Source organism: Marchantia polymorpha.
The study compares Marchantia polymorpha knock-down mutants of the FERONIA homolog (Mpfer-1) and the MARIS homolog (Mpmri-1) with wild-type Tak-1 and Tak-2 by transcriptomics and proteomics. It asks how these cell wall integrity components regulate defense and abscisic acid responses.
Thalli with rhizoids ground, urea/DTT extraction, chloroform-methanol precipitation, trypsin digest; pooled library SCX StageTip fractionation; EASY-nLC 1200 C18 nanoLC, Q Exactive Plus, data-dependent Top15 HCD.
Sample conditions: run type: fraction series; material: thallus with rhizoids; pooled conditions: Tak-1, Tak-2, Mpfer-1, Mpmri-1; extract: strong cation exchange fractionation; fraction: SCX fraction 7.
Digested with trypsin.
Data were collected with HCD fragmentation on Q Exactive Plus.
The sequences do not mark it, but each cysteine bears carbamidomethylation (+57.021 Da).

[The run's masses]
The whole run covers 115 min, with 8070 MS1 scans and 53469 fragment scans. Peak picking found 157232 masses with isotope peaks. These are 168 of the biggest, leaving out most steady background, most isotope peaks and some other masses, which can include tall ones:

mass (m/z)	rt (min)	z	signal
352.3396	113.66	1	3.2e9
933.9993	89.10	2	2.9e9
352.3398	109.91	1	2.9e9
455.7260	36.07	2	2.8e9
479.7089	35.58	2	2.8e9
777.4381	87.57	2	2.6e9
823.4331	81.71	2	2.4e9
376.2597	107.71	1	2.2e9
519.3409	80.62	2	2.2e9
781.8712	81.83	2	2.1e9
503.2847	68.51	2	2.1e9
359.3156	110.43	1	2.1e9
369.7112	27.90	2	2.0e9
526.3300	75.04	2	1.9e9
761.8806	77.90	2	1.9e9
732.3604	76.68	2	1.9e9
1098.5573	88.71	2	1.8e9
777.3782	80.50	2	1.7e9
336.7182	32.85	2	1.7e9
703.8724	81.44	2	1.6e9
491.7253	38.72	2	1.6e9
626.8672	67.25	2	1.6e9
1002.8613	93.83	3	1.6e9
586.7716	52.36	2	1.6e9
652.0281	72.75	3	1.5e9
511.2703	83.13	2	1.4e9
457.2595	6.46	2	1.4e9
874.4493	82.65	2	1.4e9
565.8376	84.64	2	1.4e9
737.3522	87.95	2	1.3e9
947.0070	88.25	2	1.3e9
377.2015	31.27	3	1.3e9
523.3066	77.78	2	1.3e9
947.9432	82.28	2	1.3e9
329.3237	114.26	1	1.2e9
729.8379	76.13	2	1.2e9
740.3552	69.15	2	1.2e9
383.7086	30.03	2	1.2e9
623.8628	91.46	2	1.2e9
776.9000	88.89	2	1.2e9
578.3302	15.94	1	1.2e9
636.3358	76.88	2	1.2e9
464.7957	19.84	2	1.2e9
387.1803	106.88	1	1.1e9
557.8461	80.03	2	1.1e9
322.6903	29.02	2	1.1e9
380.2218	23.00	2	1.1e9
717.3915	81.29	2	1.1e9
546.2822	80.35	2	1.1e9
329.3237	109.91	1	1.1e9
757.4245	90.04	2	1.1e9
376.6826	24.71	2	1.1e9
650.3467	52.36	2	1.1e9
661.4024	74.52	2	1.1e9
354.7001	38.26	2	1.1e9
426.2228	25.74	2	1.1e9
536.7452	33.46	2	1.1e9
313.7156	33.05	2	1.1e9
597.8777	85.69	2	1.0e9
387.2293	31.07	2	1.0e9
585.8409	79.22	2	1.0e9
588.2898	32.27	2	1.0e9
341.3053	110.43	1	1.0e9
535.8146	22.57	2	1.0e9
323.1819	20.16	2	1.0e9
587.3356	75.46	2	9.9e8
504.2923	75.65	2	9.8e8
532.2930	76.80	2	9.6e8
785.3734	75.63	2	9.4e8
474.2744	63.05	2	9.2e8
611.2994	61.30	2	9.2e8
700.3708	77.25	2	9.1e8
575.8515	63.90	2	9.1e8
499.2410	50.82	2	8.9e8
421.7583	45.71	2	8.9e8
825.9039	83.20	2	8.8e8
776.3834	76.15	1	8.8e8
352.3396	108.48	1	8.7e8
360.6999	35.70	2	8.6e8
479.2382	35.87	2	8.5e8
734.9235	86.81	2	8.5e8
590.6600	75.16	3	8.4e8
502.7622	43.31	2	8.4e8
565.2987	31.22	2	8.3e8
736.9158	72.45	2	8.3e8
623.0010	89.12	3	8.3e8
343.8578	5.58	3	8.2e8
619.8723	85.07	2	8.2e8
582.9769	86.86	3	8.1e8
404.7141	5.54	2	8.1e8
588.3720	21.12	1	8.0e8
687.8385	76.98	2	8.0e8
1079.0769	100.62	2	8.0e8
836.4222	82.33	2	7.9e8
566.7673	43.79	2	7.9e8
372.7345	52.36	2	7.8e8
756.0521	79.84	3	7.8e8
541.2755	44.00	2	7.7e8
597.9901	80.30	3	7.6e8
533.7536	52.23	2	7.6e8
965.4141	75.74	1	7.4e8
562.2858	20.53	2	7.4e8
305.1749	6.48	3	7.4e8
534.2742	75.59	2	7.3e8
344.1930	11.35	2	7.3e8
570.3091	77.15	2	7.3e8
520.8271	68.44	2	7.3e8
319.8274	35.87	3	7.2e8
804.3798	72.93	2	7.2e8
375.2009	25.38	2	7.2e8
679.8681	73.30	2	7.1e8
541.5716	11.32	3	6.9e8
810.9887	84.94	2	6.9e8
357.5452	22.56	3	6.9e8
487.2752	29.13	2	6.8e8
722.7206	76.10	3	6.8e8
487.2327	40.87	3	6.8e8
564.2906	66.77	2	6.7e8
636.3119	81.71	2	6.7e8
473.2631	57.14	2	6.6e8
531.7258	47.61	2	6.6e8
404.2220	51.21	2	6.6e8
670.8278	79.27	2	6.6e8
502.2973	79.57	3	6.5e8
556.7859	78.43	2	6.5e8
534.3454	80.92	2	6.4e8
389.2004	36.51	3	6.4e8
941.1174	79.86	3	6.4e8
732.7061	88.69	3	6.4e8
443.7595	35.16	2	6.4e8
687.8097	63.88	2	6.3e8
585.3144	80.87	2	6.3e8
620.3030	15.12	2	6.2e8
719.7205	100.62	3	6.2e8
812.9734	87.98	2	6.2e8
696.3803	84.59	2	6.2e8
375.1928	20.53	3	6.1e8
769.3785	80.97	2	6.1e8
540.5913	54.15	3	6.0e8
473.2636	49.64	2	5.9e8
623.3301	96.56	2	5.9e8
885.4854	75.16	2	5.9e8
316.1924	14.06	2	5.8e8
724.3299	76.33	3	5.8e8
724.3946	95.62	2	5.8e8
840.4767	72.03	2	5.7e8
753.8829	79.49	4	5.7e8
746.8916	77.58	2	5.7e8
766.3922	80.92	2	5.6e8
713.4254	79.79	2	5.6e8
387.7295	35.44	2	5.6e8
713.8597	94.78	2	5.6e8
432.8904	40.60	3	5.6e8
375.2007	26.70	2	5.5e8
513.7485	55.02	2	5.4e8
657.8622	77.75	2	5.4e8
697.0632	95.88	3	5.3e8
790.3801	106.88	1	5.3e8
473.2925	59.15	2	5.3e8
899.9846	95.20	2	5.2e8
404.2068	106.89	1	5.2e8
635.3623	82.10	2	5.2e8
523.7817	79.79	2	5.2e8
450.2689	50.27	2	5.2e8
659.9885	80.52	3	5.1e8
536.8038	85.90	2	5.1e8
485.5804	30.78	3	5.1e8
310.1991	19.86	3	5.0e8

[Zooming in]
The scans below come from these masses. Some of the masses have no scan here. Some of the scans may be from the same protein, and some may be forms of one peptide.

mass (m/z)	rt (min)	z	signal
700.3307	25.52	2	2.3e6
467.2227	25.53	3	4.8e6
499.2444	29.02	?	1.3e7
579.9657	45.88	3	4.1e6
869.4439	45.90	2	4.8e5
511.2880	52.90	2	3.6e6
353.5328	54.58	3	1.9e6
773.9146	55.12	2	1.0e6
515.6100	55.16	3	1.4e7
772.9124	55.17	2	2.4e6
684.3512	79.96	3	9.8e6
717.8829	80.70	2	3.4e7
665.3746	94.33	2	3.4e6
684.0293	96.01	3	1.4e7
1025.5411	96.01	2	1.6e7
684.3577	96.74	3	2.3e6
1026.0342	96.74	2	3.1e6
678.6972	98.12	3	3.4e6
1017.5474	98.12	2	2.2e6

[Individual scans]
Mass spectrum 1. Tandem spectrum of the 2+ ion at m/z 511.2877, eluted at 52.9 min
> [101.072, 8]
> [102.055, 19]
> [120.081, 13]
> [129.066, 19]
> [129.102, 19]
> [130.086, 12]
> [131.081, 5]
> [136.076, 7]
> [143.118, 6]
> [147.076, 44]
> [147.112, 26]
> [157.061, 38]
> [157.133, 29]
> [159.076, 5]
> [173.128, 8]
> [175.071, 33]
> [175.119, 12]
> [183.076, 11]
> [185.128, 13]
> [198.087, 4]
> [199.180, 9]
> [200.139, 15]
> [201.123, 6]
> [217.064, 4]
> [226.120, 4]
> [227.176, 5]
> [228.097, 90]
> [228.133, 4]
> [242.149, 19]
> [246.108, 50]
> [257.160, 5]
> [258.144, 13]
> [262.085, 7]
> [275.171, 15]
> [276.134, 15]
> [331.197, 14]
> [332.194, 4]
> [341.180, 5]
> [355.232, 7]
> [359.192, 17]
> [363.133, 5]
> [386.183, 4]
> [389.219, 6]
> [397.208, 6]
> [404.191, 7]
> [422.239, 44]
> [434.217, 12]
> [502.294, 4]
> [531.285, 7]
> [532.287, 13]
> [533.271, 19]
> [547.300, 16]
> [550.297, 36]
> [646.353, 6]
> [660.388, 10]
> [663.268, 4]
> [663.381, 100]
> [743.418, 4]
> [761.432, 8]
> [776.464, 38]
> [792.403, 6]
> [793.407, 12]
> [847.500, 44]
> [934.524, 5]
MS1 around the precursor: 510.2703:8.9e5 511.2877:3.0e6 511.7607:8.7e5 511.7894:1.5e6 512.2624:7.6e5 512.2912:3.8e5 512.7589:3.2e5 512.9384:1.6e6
Shortlist:
1) SSAIIQFQK (99%)
Matched peaks: 663.38 (y5) | 228.10 (b3-H2O) | 246.11 (b3) | 422.24 (y3) | 147.08 (a2) | 847.50 (y7) | 776.46 (y6) | 157.06 (b2-H2O) | 550.30 (y4) | 175.07 (b2) | 157.13 (int(AI-CO)) | 147.11 (y1) | 242.15 (int(IQ)) | 129.10 (y1-H2O) | 533.27 (y4-NH3) | 359.19 (b4) | 275.17 (y2) | 276.13 (int(QF)) | 331.20 (a4) | 258.14 (y2-NH3) | 532.29 (y4-H2O) | 120.08 (Imm-F) | 185.13 (int(AI)) | 130.09 (y1-NH3) | 199.18 (int(II-CO)) | 101.07 (Imm-Q) | 404.19 (int(QFQ)) | 355.23 (int(IIQ)) | 389.22 (int(IQF)) | 646.35 (y5-NH3) | 257.16 (y2-H2O) | 341.18 (b4-H2O) | 131.08 (int(SA-CO)) | 227.18 (int(II)) | 934.52 (y8) | 159.08 (int(SA)) | 332.19 (y5++)

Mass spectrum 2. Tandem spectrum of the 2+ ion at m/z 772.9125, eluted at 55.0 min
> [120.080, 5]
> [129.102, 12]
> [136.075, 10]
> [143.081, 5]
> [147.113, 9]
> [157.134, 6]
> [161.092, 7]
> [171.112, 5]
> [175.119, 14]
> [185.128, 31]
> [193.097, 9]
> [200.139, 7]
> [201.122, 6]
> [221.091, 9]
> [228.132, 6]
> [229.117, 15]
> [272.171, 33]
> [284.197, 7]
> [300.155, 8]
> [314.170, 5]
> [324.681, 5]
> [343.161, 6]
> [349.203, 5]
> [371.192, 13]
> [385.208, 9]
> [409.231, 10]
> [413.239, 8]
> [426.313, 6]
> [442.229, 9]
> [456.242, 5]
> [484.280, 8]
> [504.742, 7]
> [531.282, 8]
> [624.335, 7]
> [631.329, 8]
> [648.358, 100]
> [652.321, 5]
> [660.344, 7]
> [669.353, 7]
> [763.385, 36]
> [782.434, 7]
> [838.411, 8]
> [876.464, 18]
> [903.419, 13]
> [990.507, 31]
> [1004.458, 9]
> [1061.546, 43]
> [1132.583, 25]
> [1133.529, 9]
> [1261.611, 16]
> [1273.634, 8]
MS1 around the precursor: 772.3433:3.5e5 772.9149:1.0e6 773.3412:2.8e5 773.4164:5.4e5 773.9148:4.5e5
Shortlist:
1) LAVEAANIDPAAHPR (99%)
Matched peaks: 648.36 (y6) | 1061.55 (y10) | 763.39 (y7) | 272.17 (y2) | 185.13 (b2) | 990.51 (y9) | 1132.58 (y11) | 876.46 (y8) | 1261.61 (y12) | 229.12 (int(VE)) | 175.12 (y1) | 371.19 (int(AVEA)) | 409.23 (y3) | 484.28 (b5) | 413.24 (b4) | 300.16 (int(AVE)) | 1273.63 (b13) | 531.28 (y10++) | 782.43 (b8) | 284.20 (b3) | 200.14 (int(NI-CO)) | 669.35 (b7) | 228.13 (int(NI)) | 201.12 (int(VE-CO)) | 157.13 (a2) | 343.16 (int(NID)) | 652.32 (b7-NH3) | 171.11 (int(AV)) | 143.08 (int(AA))

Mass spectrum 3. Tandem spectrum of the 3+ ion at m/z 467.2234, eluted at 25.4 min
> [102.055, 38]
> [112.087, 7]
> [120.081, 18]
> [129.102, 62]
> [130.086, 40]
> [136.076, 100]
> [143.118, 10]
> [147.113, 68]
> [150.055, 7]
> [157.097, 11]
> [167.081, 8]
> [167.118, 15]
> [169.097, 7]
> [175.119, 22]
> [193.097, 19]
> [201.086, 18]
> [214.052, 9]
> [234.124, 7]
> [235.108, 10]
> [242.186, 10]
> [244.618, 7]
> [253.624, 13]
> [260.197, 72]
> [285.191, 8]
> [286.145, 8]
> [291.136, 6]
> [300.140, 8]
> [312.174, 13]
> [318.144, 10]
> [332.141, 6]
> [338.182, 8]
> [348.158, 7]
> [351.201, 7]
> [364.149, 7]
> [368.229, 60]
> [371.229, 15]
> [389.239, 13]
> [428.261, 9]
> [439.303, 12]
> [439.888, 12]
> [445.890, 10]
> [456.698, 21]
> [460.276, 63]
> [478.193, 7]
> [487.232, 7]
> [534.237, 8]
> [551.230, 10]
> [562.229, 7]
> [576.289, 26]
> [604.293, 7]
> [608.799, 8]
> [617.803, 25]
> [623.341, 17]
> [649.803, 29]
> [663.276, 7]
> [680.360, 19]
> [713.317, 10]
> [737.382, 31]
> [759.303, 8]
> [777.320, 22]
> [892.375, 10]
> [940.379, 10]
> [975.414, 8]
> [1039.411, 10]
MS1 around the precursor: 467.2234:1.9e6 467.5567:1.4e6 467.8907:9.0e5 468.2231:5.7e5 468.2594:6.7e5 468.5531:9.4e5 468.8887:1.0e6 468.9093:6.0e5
Shortlist:
1) TM[Oxidation]REEGGYAEIK (99%)
Matched peaks: 136.08 (Imm-Y) | 260.20 (y2) | 147.11 (y1) | 460.28 (y4) | 129.10 (y1-H2O) | 130.09 (y1-NH3) | 102.06 (Imm-E) | 737.38 (y7) | 649.80 (y11++) | 576.29 (y10++) | 617.80 (y11-CH4SO++) | 777.32 (b7) | 680.36 (y6) | 201.09 (int(AE)) | 623.34 (y5) | 371.23 (y3-H2O) | 389.24 (y3) | 312.17 (y5++) | 445.89 (prec-CH4SO+++) | 235.11 (int(YA)) | 242.19 (y2-H2O) | 713.32 (b7-CH4SO) | 940.38 (b8) | 759.30 (b7-H2O) | 534.24 (b4) | 112.09 (Imm-R-NH3) | 562.23 (int(M[Oxidation]REE)) | 364.15 (int(YAE)) | 663.28 (b5) | 332.14 (b5++)

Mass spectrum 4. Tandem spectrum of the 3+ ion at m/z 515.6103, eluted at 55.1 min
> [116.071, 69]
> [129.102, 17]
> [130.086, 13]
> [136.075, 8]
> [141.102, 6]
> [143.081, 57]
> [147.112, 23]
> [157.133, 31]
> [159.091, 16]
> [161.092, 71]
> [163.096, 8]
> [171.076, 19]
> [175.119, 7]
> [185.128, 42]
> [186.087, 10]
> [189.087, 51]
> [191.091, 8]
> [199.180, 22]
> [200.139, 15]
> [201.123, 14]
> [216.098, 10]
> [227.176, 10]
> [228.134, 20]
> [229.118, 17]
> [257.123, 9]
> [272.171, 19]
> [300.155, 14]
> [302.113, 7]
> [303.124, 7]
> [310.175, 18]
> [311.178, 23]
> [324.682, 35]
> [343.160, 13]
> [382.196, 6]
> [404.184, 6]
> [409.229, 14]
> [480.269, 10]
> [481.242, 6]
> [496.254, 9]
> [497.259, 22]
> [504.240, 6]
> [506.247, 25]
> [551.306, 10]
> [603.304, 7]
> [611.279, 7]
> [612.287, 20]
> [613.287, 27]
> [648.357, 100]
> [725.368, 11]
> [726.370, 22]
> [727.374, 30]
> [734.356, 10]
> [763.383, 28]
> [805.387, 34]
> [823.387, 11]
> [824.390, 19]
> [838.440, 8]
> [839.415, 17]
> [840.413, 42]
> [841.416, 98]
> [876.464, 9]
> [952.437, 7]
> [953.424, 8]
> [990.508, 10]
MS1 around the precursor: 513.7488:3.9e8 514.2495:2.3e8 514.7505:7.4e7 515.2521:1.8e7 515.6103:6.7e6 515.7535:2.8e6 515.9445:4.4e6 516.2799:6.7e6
The same neutral mass as scan 2, in a different charge state and at about the same time. Shared peaks include scan 2's b2, y1, y2, y3, y6, y7, y8 and y9.
Shortlist:
1) LAVEAANIDPAAHPR (99%)
Matched peaks: 648.36 (y6) | 185.13 (b2) | 324.68 (y6++) | 157.13 (a2) | 763.38 (y7) | 272.17 (y2) | 300.16 (int(AVE)) | 409.23 (y3) | 343.16 (int(NID)) | 551.31 (y5) | 480.27 (y4) | 990.51 (y9) | 257.12 (int(AAN)) | 876.46 (y8) | 175.12 (y1) | 382.20 (y7++)

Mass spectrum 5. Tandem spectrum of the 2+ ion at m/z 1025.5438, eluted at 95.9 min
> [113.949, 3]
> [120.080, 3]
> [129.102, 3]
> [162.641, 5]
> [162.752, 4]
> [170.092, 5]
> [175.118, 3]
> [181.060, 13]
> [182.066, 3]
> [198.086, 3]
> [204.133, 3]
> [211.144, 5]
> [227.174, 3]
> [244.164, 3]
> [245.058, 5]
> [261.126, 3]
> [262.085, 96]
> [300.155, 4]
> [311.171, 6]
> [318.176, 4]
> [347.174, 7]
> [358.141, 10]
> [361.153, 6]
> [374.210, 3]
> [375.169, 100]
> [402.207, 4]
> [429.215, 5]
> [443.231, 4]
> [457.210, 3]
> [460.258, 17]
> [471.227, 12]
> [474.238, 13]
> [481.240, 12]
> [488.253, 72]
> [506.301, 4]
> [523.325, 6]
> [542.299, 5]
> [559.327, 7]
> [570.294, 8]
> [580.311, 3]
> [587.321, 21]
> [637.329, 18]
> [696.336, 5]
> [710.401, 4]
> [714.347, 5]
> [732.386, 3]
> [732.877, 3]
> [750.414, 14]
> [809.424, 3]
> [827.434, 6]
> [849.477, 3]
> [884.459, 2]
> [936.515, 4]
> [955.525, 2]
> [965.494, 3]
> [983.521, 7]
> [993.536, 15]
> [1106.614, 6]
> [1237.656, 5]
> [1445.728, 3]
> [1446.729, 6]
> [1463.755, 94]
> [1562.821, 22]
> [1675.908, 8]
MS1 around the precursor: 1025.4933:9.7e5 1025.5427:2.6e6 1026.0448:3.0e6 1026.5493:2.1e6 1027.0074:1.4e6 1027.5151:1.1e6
Shortlist:
1) NM[Oxidation]IIVPEMIGSVIGVYNGK (99%)
Matched peaks: 375.17 (b3) | 262.09 (b2) | 1463.76 (y14) | 488.25 (b4) | 1562.82 (y15) | 587.32 (b5) | 637.33 (y6) | 460.26 (a4) | 993.54 (y10) | 750.41 (y7) | 471.23 (b4-NH3) | 481.24 (y4) | 358.14 (b3-NH3) | 570.29 (b5-NH3) | 1675.91 (y16) | 559.33 (a5) | 347.17 (a3) | 311.17 (b3-CH4SO) | 523.33 (b5-CH4SO) | 1446.73 (y14-NH3) | 1106.61 (y11) | 245.06 (b2-NH3) | 1237.66 (y12) | 318.18 (y3) | 936.52 (y9) | 732.39 (y14++) | 129.10 (y1-H2O) | 204.13 (y2) | 849.48 (y8) | 457.21 (int(VPEM)) | 227.17 (int(II)) | 580.31 (y5) | 374.21 (int(M[Oxidation]II)) | 261.13 (int(M[Oxidation]I)) | 198.09 (b2-CH4SO)

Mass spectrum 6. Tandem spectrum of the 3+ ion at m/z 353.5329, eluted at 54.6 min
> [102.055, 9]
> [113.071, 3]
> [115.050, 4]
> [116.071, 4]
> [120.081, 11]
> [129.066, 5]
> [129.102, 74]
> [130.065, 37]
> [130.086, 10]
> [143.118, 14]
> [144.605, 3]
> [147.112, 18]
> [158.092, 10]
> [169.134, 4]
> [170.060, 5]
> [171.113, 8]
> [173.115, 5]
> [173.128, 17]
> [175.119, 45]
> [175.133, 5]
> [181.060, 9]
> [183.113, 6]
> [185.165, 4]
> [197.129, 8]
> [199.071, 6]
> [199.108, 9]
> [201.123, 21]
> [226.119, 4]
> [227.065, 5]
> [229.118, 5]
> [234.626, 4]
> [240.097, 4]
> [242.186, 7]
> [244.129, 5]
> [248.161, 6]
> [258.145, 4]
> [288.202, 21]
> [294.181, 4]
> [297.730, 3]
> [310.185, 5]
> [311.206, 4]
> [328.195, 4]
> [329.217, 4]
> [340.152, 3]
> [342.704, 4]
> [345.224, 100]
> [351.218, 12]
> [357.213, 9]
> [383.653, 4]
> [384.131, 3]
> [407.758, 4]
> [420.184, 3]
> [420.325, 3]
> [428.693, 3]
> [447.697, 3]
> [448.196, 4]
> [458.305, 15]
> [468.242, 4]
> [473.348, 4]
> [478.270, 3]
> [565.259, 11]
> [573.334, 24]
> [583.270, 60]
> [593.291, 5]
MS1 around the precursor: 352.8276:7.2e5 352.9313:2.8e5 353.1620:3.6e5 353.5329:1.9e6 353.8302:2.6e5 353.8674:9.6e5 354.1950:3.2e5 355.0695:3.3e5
Shortlist:
1) EDLKDLGLR (99%)
Matched peaks: 345.22 (y3) | 583.27 (b5-H2O) | 175.12 (y1) | 573.33 (y5) | 288.20 (y2) | 201.12 (int(DL-CO)) | 458.31 (y4) | 143.12 (int(LG-CO)) | 351.22 (y6++) | 158.09 (y1-NH3) | 357.21 (int(DLK)) | 102.06 (a1) | 171.11 (int(LG)) | 242.19 (int(LK)) | 227.07 (b2-H2O) | 229.12 (int(DL)) | 244.13 (int(KD)) | 173.12 (y3++) | 328.20 (y3-NH3) | 468.24 (b4-H2O) | 234.63 (b4-H2O++) | 342.70 (y6-NH3++) | 407.76 (y7++) | 340.15 (b3-H2O) | 144.61 (y2++)

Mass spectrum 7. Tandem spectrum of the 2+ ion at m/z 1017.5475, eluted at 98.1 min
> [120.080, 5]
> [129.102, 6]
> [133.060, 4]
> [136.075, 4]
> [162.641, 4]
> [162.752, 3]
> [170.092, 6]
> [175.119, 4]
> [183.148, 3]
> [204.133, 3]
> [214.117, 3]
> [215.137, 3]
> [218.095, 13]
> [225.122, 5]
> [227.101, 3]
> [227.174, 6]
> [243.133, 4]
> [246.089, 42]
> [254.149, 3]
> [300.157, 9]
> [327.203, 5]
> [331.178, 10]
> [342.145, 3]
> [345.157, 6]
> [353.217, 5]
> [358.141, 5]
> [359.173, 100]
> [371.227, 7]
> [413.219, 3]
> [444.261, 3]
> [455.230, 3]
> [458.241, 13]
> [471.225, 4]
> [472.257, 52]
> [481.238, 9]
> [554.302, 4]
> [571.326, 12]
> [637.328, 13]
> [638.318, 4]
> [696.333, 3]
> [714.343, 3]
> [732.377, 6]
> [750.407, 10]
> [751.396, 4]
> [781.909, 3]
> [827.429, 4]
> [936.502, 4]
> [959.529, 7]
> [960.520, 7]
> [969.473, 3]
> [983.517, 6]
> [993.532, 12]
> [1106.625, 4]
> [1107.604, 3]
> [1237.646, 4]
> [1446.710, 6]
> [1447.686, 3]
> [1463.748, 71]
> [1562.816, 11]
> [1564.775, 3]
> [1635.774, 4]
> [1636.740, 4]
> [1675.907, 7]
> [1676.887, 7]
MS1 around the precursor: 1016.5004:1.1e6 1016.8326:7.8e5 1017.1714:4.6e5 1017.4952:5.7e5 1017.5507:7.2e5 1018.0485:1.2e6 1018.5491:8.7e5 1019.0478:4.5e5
Against scan 5, this peptide measures about 15.99 Da lighter. Recurring here: that scan's y9, y10, y11, y12, y14, y14++, y15 and y16. Moved by the same mass: scan 5's b2 to 246.09, b3 to 359.17, b4 to 472.26, b5 to 571.33.
Shortlist:
1) NMIIVPEMIGSVIGVYNGK (90%)
Matched peaks: 359.17 (b3) | 1463.75 (y14) | 472.26 (b4) | 246.09 (b2) | 637.33 (y6) | 218.10 (a2) | 571.33 (b5) | 993.53 (y10) | 1562.82 (y15) | 750.41 (y7) | 331.18 (a3) | 481.24 (y4) | 1675.91 (y16) | 960.52 (y18++) | 732.38 (y14++) | 129.10 (y1-H2O) | 1446.71 (y14-NH3) | 227.17 (int(II)) | 358.14 (int(PEM)) | 1106.63 (y11) | 1237.65 (y12) | 136.08 (Imm-Y) | 554.30 (b5-NH3) | 471.23 (int(PEMI)) | 936.50 (y9) | 455.23 (b4-NH3) | 204.13 (y2) | 342.15 (b3-NH3) | 781.91 (y15++) | 227.10 (int(PE)) | 444.26 (a4)

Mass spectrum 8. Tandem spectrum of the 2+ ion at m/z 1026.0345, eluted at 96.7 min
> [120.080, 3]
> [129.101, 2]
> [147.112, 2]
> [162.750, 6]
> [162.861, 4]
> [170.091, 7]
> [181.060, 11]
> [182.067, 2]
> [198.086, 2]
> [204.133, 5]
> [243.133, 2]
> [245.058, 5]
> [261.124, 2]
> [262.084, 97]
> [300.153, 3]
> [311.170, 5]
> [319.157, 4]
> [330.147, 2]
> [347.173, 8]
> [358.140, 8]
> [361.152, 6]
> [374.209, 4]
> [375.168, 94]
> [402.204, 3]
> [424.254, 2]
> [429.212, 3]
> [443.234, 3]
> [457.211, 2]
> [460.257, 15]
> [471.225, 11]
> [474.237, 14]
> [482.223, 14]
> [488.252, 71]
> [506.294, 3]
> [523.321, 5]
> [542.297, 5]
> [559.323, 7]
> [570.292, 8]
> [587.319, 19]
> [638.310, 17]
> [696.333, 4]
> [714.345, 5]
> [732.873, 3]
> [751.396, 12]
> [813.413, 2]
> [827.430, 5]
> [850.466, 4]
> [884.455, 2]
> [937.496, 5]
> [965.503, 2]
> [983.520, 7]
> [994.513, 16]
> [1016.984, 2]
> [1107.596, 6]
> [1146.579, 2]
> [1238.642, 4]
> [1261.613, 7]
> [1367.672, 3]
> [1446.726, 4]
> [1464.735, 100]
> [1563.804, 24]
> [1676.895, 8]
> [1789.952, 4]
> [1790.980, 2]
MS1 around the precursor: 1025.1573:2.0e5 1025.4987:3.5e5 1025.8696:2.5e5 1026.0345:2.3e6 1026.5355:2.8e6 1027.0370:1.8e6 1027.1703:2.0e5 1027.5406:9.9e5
Relative to scan 5, this peptide measures about 0.98 Da heavier. Recurring here: that scan's b2, b3, b4, b5 and y2. Shifted by that mass: that scan's y3 to 319.16, y4 to 482.22, y6 to 638.31, y7 to 751.40, y8 to 850.47.
Shortlist:
1) NM[Oxidation]IIVPEMIGSVIGVYN[Deamidated]GK (99%)
Matched peaks: 1464.74 (y14) | 262.08 (b2) | 375.17 (b3) | 488.25 (b4) | 1563.80 (y15) | 587.32 (b5) | 638.31 (y6) | 994.51 (y10) | 460.26 (a4) | 482.22 (y4) | 751.40 (y7) | 471.23 (b4-NH3) | 347.17 (a3) | 1676.90 (y16) | 358.14 (b3-NH3) | 570.29 (b5-NH3) | 559.32 (a5) | 1107.60 (y11) | 204.13 (y2) | 311.17 (b3-CH4SO) | 523.32 (b5-CH4SO) | 937.50 (y9) | 245.06 (b2-NH3) | 1238.64 (y12) | 1446.73 (y14-H2O) | 1789.95 (y17) | 850.47 (y8) | 374.21 (int(M[Oxidation]II)) | 319.16 (y3) | 732.87 (y14++) | 1367.67 (y13) | 457.21 (int(VPEM)) | 198.09 (b2-CH4SO) | 129.10 (y1-H2O) | 424.25 (b4-CH4SO) | 261.12 (int(M[Oxidation]I)) | 813.41 (b7) | 147.11 (y1)

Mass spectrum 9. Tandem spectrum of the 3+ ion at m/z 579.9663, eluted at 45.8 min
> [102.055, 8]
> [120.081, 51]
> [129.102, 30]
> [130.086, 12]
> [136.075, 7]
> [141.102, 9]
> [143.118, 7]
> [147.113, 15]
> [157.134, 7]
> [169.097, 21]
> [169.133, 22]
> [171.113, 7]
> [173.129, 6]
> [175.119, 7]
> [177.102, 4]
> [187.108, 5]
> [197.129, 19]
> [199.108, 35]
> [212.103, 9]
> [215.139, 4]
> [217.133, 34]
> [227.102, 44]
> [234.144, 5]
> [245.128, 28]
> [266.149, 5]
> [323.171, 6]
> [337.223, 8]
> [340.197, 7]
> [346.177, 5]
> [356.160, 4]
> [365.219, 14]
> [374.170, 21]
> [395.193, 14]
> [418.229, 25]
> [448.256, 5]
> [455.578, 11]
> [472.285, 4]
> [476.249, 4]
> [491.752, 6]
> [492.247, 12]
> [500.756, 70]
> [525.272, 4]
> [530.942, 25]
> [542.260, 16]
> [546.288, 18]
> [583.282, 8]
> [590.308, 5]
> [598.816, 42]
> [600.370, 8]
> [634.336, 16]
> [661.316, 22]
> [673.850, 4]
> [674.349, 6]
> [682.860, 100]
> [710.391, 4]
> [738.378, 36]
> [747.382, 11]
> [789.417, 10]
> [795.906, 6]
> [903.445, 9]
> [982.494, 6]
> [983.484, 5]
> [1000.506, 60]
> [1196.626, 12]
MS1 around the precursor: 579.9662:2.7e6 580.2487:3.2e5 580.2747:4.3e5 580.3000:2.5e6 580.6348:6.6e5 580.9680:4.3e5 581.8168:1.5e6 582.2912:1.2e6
Shortlist:
1) FPEPAPVPNKDGAPSSK (99%)
Matched peaks: 682.86 (y14++) | 500.76 (y10++) | 1000.51 (y10) | 120.08 (Imm-F) | 227.10 (int(PE)) | 598.82 (y12++) | 738.38 (b7) | 199.11 (int(PE-CO)) | 217.13 (a2) | 129.10 (y1-H2O) | 245.13 (b2) | 530.94 (y16+++) | 418.23 (y4) | 661.32 (y7) | 169.13 (int(PV-CO)) | 169.10 (int(PA)) | 374.17 (b3) | 197.13 (int(PV)) | 546.29 (y6) | 542.26 (b5) | 634.34 (y13++) | 147.11 (y1) | 365.22 (int(PAPV)) | 395.19 (int(PEPA)) | 130.09 (y1-NH3) | 1196.63 (y12) | 492.25 (y10-NH3++) | 747.38 (y15++) | 455.58 (y14+++) | 789.42 (y8) | 141.10 (int(PA-CO)) | 212.10 (int(PN)) | 903.45 (y9) | 583.28 (int(PNKDGA)) | 102.06 (Imm-E) | 340.20 (int(PNK)) | 795.91 (y16++) | 674.35 (y14-NH3++) | 491.75 (y10-H2O++) | 982.49 (y10-H2O) | 234.14 (y2) | 266.15 (int(PAP)) | 983.48 (y10-NH3) | 590.31 (y12-NH3++) | 346.18 (a3) | 710.39 (a7) | 673.85 (y14-H2O++) | 356.16 (b3-H2O)

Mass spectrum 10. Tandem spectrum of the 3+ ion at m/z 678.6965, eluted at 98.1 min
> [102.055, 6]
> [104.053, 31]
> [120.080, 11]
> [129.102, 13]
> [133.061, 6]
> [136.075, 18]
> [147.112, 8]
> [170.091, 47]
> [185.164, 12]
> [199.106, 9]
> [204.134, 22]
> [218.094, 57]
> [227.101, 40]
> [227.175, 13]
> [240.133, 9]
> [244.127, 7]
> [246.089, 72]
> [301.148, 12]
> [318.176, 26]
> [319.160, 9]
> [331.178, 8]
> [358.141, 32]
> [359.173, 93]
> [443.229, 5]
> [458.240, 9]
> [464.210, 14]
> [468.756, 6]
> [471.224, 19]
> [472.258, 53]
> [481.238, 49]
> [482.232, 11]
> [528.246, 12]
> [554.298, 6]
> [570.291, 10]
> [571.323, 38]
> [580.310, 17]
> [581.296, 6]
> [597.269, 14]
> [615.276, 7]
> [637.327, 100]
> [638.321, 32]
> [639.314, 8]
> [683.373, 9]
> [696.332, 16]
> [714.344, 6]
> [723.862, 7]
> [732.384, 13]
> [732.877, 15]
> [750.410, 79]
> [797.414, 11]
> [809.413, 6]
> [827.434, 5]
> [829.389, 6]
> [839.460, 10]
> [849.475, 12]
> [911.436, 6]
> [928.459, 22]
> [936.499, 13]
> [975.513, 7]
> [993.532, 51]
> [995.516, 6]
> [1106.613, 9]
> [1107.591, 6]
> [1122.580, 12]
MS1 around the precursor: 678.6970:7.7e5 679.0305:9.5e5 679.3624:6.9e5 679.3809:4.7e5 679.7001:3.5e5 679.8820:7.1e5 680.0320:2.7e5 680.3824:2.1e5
Same neutral mass as scan 7, at another charge and at about the same time. The peaks in common include scan 7's b5, y2, y4, y6, y7, y10, y11 and y14++.
Shortlist:
1) NMIIVPEMIGSVIGVYNGK (99%)
Matched peaks: 637.33 (y6) | 359.17 (b3) | 750.41 (y7) | 246.09 (b2) | 218.09 (a2) | 472.26 (b4) | 993.53 (y10) | 481.24 (y4) | 227.10 (int(PE)) | 571.32 (b5) | 358.14 (int(PEM)) | 104.05 (Imm-M) | 318.18 (y3) | 928.46 (b8) | 204.13 (y2) | 471.22 (int(PEMI)) | 136.08 (Imm-Y) | 580.31 (y5) | 464.21 (y4-NH3) | 129.10 (y1-H2O) | 732.38 (y14++) | 227.18 (int(II)) | 849.48 (y8) | 528.25 (int(PEMIG)) | 301.15 (y3-NH3) | 797.41 (b7) | 199.11 (int(PE-CO)) | 1106.61 (y11) | 331.18 (a3) | 147.11 (y1) | 615.28 (int(PEMIGS)) | 723.86 (y14-NH3++) | 244.13 (int(GSV)) | 975.51 (y10-H2O) | 468.76 (y9++) | 554.30 (b5-NH3) | 102.06 (Imm-E) | 911.44 (b8-NH3)

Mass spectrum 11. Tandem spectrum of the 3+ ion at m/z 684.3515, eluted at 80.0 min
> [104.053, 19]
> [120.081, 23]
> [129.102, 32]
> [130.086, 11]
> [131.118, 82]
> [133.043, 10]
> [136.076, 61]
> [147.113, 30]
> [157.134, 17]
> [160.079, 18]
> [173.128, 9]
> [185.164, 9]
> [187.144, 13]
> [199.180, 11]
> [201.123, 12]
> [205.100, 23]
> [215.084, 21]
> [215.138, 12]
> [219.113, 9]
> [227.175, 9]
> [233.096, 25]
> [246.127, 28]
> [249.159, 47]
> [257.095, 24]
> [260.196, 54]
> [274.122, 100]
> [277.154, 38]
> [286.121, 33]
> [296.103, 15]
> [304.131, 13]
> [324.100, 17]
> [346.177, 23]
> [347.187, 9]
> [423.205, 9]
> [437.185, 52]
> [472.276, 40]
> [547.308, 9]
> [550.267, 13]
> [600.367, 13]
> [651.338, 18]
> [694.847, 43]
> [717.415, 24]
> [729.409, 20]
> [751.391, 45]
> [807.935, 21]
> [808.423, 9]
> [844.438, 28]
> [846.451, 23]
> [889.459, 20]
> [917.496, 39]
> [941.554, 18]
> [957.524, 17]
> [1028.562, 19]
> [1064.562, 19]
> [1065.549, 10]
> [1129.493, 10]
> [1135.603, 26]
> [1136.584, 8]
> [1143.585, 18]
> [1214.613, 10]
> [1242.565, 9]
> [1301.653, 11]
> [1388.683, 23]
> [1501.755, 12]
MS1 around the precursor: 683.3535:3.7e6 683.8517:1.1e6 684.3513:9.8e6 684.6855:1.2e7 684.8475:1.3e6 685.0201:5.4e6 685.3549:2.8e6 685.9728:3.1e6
Shortlist:
1) LCYILSSADALDEKPDLK (99%)
Matched peaks: 274.12 (b2) | 136.08 (Imm-Y) | 260.20 (y2) | 437.19 (b3) | 249.16 (int(YI-CO)) | 751.39 (y14++) | 694.85 (y13++) | 472.28 (y4) | 277.15 (int(YI)) | 129.10 (y1-H2O) | 147.11 (y1) | 844.44 (y7) | 246.13 (a2) | 1388.68 (y13) | 807.94 (y15++) | 729.41 (y6) | 889.46 (y16++) | 1028.56 (y9) | 651.34 (y12++) | 1143.59 (y10) | 957.52 (y8) | 324.10 (int(CY)) | 296.10 (int(CY-CO)) | 550.27 (b4) | 600.37 (y5) | 201.12 (int(LS)) | 1501.76 (y14) | 1301.65 (y12) | 130.09 (y1-NH3) | 199.18 (int(IL-CO)) | 1214.61 (y11) | 133.04 (Imm-C(cam)) | 227.18 (int(IL)) | 173.13 (int(LS-CO))

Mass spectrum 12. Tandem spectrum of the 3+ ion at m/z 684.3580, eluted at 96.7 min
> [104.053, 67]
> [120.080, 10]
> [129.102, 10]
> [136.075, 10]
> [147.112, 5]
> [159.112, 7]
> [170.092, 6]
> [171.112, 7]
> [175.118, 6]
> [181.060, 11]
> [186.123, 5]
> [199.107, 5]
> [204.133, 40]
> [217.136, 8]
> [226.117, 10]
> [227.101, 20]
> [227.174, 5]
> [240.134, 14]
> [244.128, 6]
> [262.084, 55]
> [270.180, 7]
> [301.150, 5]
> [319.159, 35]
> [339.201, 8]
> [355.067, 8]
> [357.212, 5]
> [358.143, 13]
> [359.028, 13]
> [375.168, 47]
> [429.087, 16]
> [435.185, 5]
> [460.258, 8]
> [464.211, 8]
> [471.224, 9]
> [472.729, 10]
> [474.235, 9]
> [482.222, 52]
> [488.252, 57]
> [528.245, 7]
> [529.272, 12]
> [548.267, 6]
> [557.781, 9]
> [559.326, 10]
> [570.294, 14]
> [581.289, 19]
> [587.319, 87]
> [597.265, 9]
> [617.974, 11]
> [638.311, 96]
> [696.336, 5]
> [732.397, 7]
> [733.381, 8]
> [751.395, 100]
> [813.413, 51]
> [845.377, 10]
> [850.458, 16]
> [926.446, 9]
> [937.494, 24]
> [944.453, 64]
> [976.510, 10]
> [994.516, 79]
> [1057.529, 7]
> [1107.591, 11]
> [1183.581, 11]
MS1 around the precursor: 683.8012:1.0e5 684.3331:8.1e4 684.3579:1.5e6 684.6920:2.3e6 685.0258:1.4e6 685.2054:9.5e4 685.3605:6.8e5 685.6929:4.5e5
The same neutral mass as scan 8, at another charge and at about the same time. Shared peaks include scan 8's y3, y4, y6, y7, y8, y9, y10 and y11.
Shortlist:
1) NM[Oxidation]IIVPEMIGSVIGVYN[Deamidated]GK (99%)
Matched peaks: 751.40 (y7) | 638.31 (y6) | 587.32 (b5) | 994.52 (y10) | 104.05 (Imm-M) | 944.45 (b8) | 488.25 (b4) | 262.08 (b2) | 482.22 (y4) | 813.41 (b7) | 375.17 (b3) | 204.13 (y2) | 319.16 (y3) | 937.49 (y9) | 227.10 (int(PE)) | 581.29 (y5) | 850.46 (y8) | 570.29 (b5-NH3) | 358.14 (b3-NH3) | 1107.59 (y11) | 1183.58 (b11-H2O) | 976.51 (y10-H2O) | 129.10 (y1-H2O) | 226.12 (int(GSV-H2O)) | 136.08 (Imm-Y) | 559.33 (a5) | 471.22 (b4-NH3) | 926.45 (b8-H2O) | 460.26 (a4) | 464.21 (y4-H2O) | 270.18 (int(VIG)) | 528.25 (int(PEMIG)) | 171.11 (int(IG)) | 1057.53 (b9) | 244.13 (int(GSV)) | 357.21 (int(IGSV)) | 186.12 (y2-H2O) | 199.11 (int(PE-CO)) | 227.17 (int(II)) | 147.11 (y1) | 301.15 (y3-H2O) | 435.19 (int(GVYN[Deamidated]))

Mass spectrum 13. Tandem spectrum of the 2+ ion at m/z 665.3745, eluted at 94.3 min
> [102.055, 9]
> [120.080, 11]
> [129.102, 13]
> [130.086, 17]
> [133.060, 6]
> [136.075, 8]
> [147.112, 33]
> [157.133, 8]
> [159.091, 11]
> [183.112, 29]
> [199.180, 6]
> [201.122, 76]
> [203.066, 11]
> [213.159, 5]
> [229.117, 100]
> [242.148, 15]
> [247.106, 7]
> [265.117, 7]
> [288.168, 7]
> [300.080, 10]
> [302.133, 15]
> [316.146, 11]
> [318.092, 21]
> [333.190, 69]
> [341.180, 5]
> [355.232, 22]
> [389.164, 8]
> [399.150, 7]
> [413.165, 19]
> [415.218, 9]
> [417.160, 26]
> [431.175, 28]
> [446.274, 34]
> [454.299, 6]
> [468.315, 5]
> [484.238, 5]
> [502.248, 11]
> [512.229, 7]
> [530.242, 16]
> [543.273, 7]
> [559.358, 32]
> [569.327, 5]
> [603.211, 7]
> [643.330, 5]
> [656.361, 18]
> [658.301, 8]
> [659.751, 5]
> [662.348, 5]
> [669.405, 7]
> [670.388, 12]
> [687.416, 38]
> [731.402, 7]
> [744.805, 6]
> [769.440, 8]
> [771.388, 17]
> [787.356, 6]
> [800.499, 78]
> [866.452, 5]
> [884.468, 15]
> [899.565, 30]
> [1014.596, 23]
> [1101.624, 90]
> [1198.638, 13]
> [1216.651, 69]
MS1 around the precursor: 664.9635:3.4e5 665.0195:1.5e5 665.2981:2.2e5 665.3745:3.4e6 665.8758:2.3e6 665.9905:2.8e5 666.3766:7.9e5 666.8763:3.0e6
Shortlist:
1) IDSDVLQLLWK (99%)
Matched peaks: 229.12 (b2) | 1101.62 (y9) | 800.50 (y6) | 201.12 (a2) | 333.19 (y2) | 1216.65 (y10) | 687.42 (y5) | 446.27 (y3) | 147.11 (y1) | 559.36 (y4) | 899.57 (y7) | 431.18 (b4) | 417.16 (int(DSDV)) | 1014.60 (y8) | 355.23 (int(LQL)) | 318.09 (int(DSD)) | 413.17 (b4-H2O) | 656.36 (prec-H2O++) | 771.39 (b7) | 130.09 (y1-NH3) | 530.24 (b5) | 242.15 (int(LQ)) | 302.13 (int(SDV)) | 884.47 (b8) | 1198.64 (y10-H2O) | 129.10 (y1-H2O) | 670.39 (y5-NH3) | 502.25 (a5) | 203.07 (int(DS)) | 316.15 (b3) | 159.09 (Imm-W) | 300.08 (int(DSD-H2O)) | 415.22 (int(SDVL)) | 512.23 (b5-H2O) | 454.30 (int(VLQL)) | 643.33 (b6) | 866.45 (b8-H2O) | 213.16 (int(VL)) | 468.32 (int(LQLL))

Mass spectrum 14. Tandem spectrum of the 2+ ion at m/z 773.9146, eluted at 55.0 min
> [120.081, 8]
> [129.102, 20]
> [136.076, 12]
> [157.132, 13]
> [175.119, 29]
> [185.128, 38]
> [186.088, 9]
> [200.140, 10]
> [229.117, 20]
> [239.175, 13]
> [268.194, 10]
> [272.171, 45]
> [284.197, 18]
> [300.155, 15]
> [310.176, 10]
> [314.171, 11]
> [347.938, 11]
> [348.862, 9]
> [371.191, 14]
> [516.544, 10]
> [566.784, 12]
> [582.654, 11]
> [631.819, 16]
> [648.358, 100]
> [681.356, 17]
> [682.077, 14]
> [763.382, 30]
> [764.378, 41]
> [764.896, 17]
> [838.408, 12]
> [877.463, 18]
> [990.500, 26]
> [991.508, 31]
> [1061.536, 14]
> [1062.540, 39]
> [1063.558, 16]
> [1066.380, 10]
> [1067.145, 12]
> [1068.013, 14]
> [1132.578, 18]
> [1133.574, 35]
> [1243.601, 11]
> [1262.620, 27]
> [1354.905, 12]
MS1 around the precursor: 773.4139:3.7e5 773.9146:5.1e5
Shortlist:
1) LAVEAANIDPAAHPR at M+2 (99%)
Matched peaks: 648.36 (y6) | 272.17 (y2) | 1062.54 (y10 13C) | 185.13 (b2) | 1133.57 (y11 13C) | 991.51 (y9 13C) | 763.38 (y7) | 175.12 (y1) | 990.50 (y9) | 284.20 (b3) | 1132.58 (y11) | 300.16 (int(AVE)) | 371.19 (int(AVEA)) | 1061.54 (y10) | 157.13 (a2) | 1243.60 (y12-H2O)

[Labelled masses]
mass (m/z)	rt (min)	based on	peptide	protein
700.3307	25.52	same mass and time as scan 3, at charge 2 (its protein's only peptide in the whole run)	TM[Oxidation]REEGGYAEIK	glutamine synthetase (A0A2R6VXF8) (rests on one peptide)
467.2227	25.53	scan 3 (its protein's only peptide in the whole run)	TM[Oxidation]REEGGYAEIK	glutamine synthetase (A0A2R6VXF8) (rests on one peptide)
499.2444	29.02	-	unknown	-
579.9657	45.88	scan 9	FPEPAPVPNKDGAPSSK	SH3 domain-containing protein (A0A176VEG8)
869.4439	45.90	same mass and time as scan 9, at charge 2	FPEPAPVPNKDGAPSSK	SH3 domain-containing protein (A0A176VEG8)
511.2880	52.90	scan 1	SSAIIQFQK	Uncharacterized protein (A0A176VQJ2)
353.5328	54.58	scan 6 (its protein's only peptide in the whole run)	EDLKDLGLR	Snurportin-1 (A0AAF6B3N5) (rests on one peptide)
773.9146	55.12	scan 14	LAVEAANIDPAAHPR at M+2	SH3 domain-containing protein (A0A176VEG8)
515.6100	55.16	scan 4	LAVEAANIDPAAHPR	SH3 domain-containing protein (A0A176VEG8)
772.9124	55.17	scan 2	LAVEAANIDPAAHPR	SH3 domain-containing protein (A0A176VEG8)
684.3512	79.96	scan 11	LCYILSSADALDEKPDLK	SH3 domain-containing protein (A0A176VEG8)
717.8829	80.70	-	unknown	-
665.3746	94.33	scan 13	IDSDVLQLLWK	SH3 domain-containing protein (A0A176VEG8)
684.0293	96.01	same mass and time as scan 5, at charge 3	NM[Oxidation]IIVPEMIGSVIGVYNGK	40S ribosomal protein S15 (A0AAF6B0Y3)
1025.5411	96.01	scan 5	NM[Oxidation]IIVPEMIGSVIGVYNGK	40S ribosomal protein S15 (A0AAF6B0Y3)
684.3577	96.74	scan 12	NM[Oxidation]IIVPEMIGSVIGVYN[Deamidated]GK	40S ribosomal protein S15 (A0AAF6B0Y3)
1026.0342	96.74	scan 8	NM[Oxidation]IIVPEMIGSVIGVYN[Deamidated]GK	40S ribosomal protein S15 (A0AAF6B0Y3)
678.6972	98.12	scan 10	NMIIVPEMIGSVIGVYNGK	40S ribosomal protein S15 (A0AAF6B0Y3)
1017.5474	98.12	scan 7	NMIIVPEMIGSVIGVYNGK	40S ribosomal protein S15 (A0AAF6B0Y3)

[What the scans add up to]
- Scans 2, 4, 9, 11, 13 and 14: 4 peptides of SH3 domain-containing protein (AXG93_909s1190, A0A176VEG8). These scans cover residues 192-206, 353-370, 423-439 and 656-666 of its 1214 residues.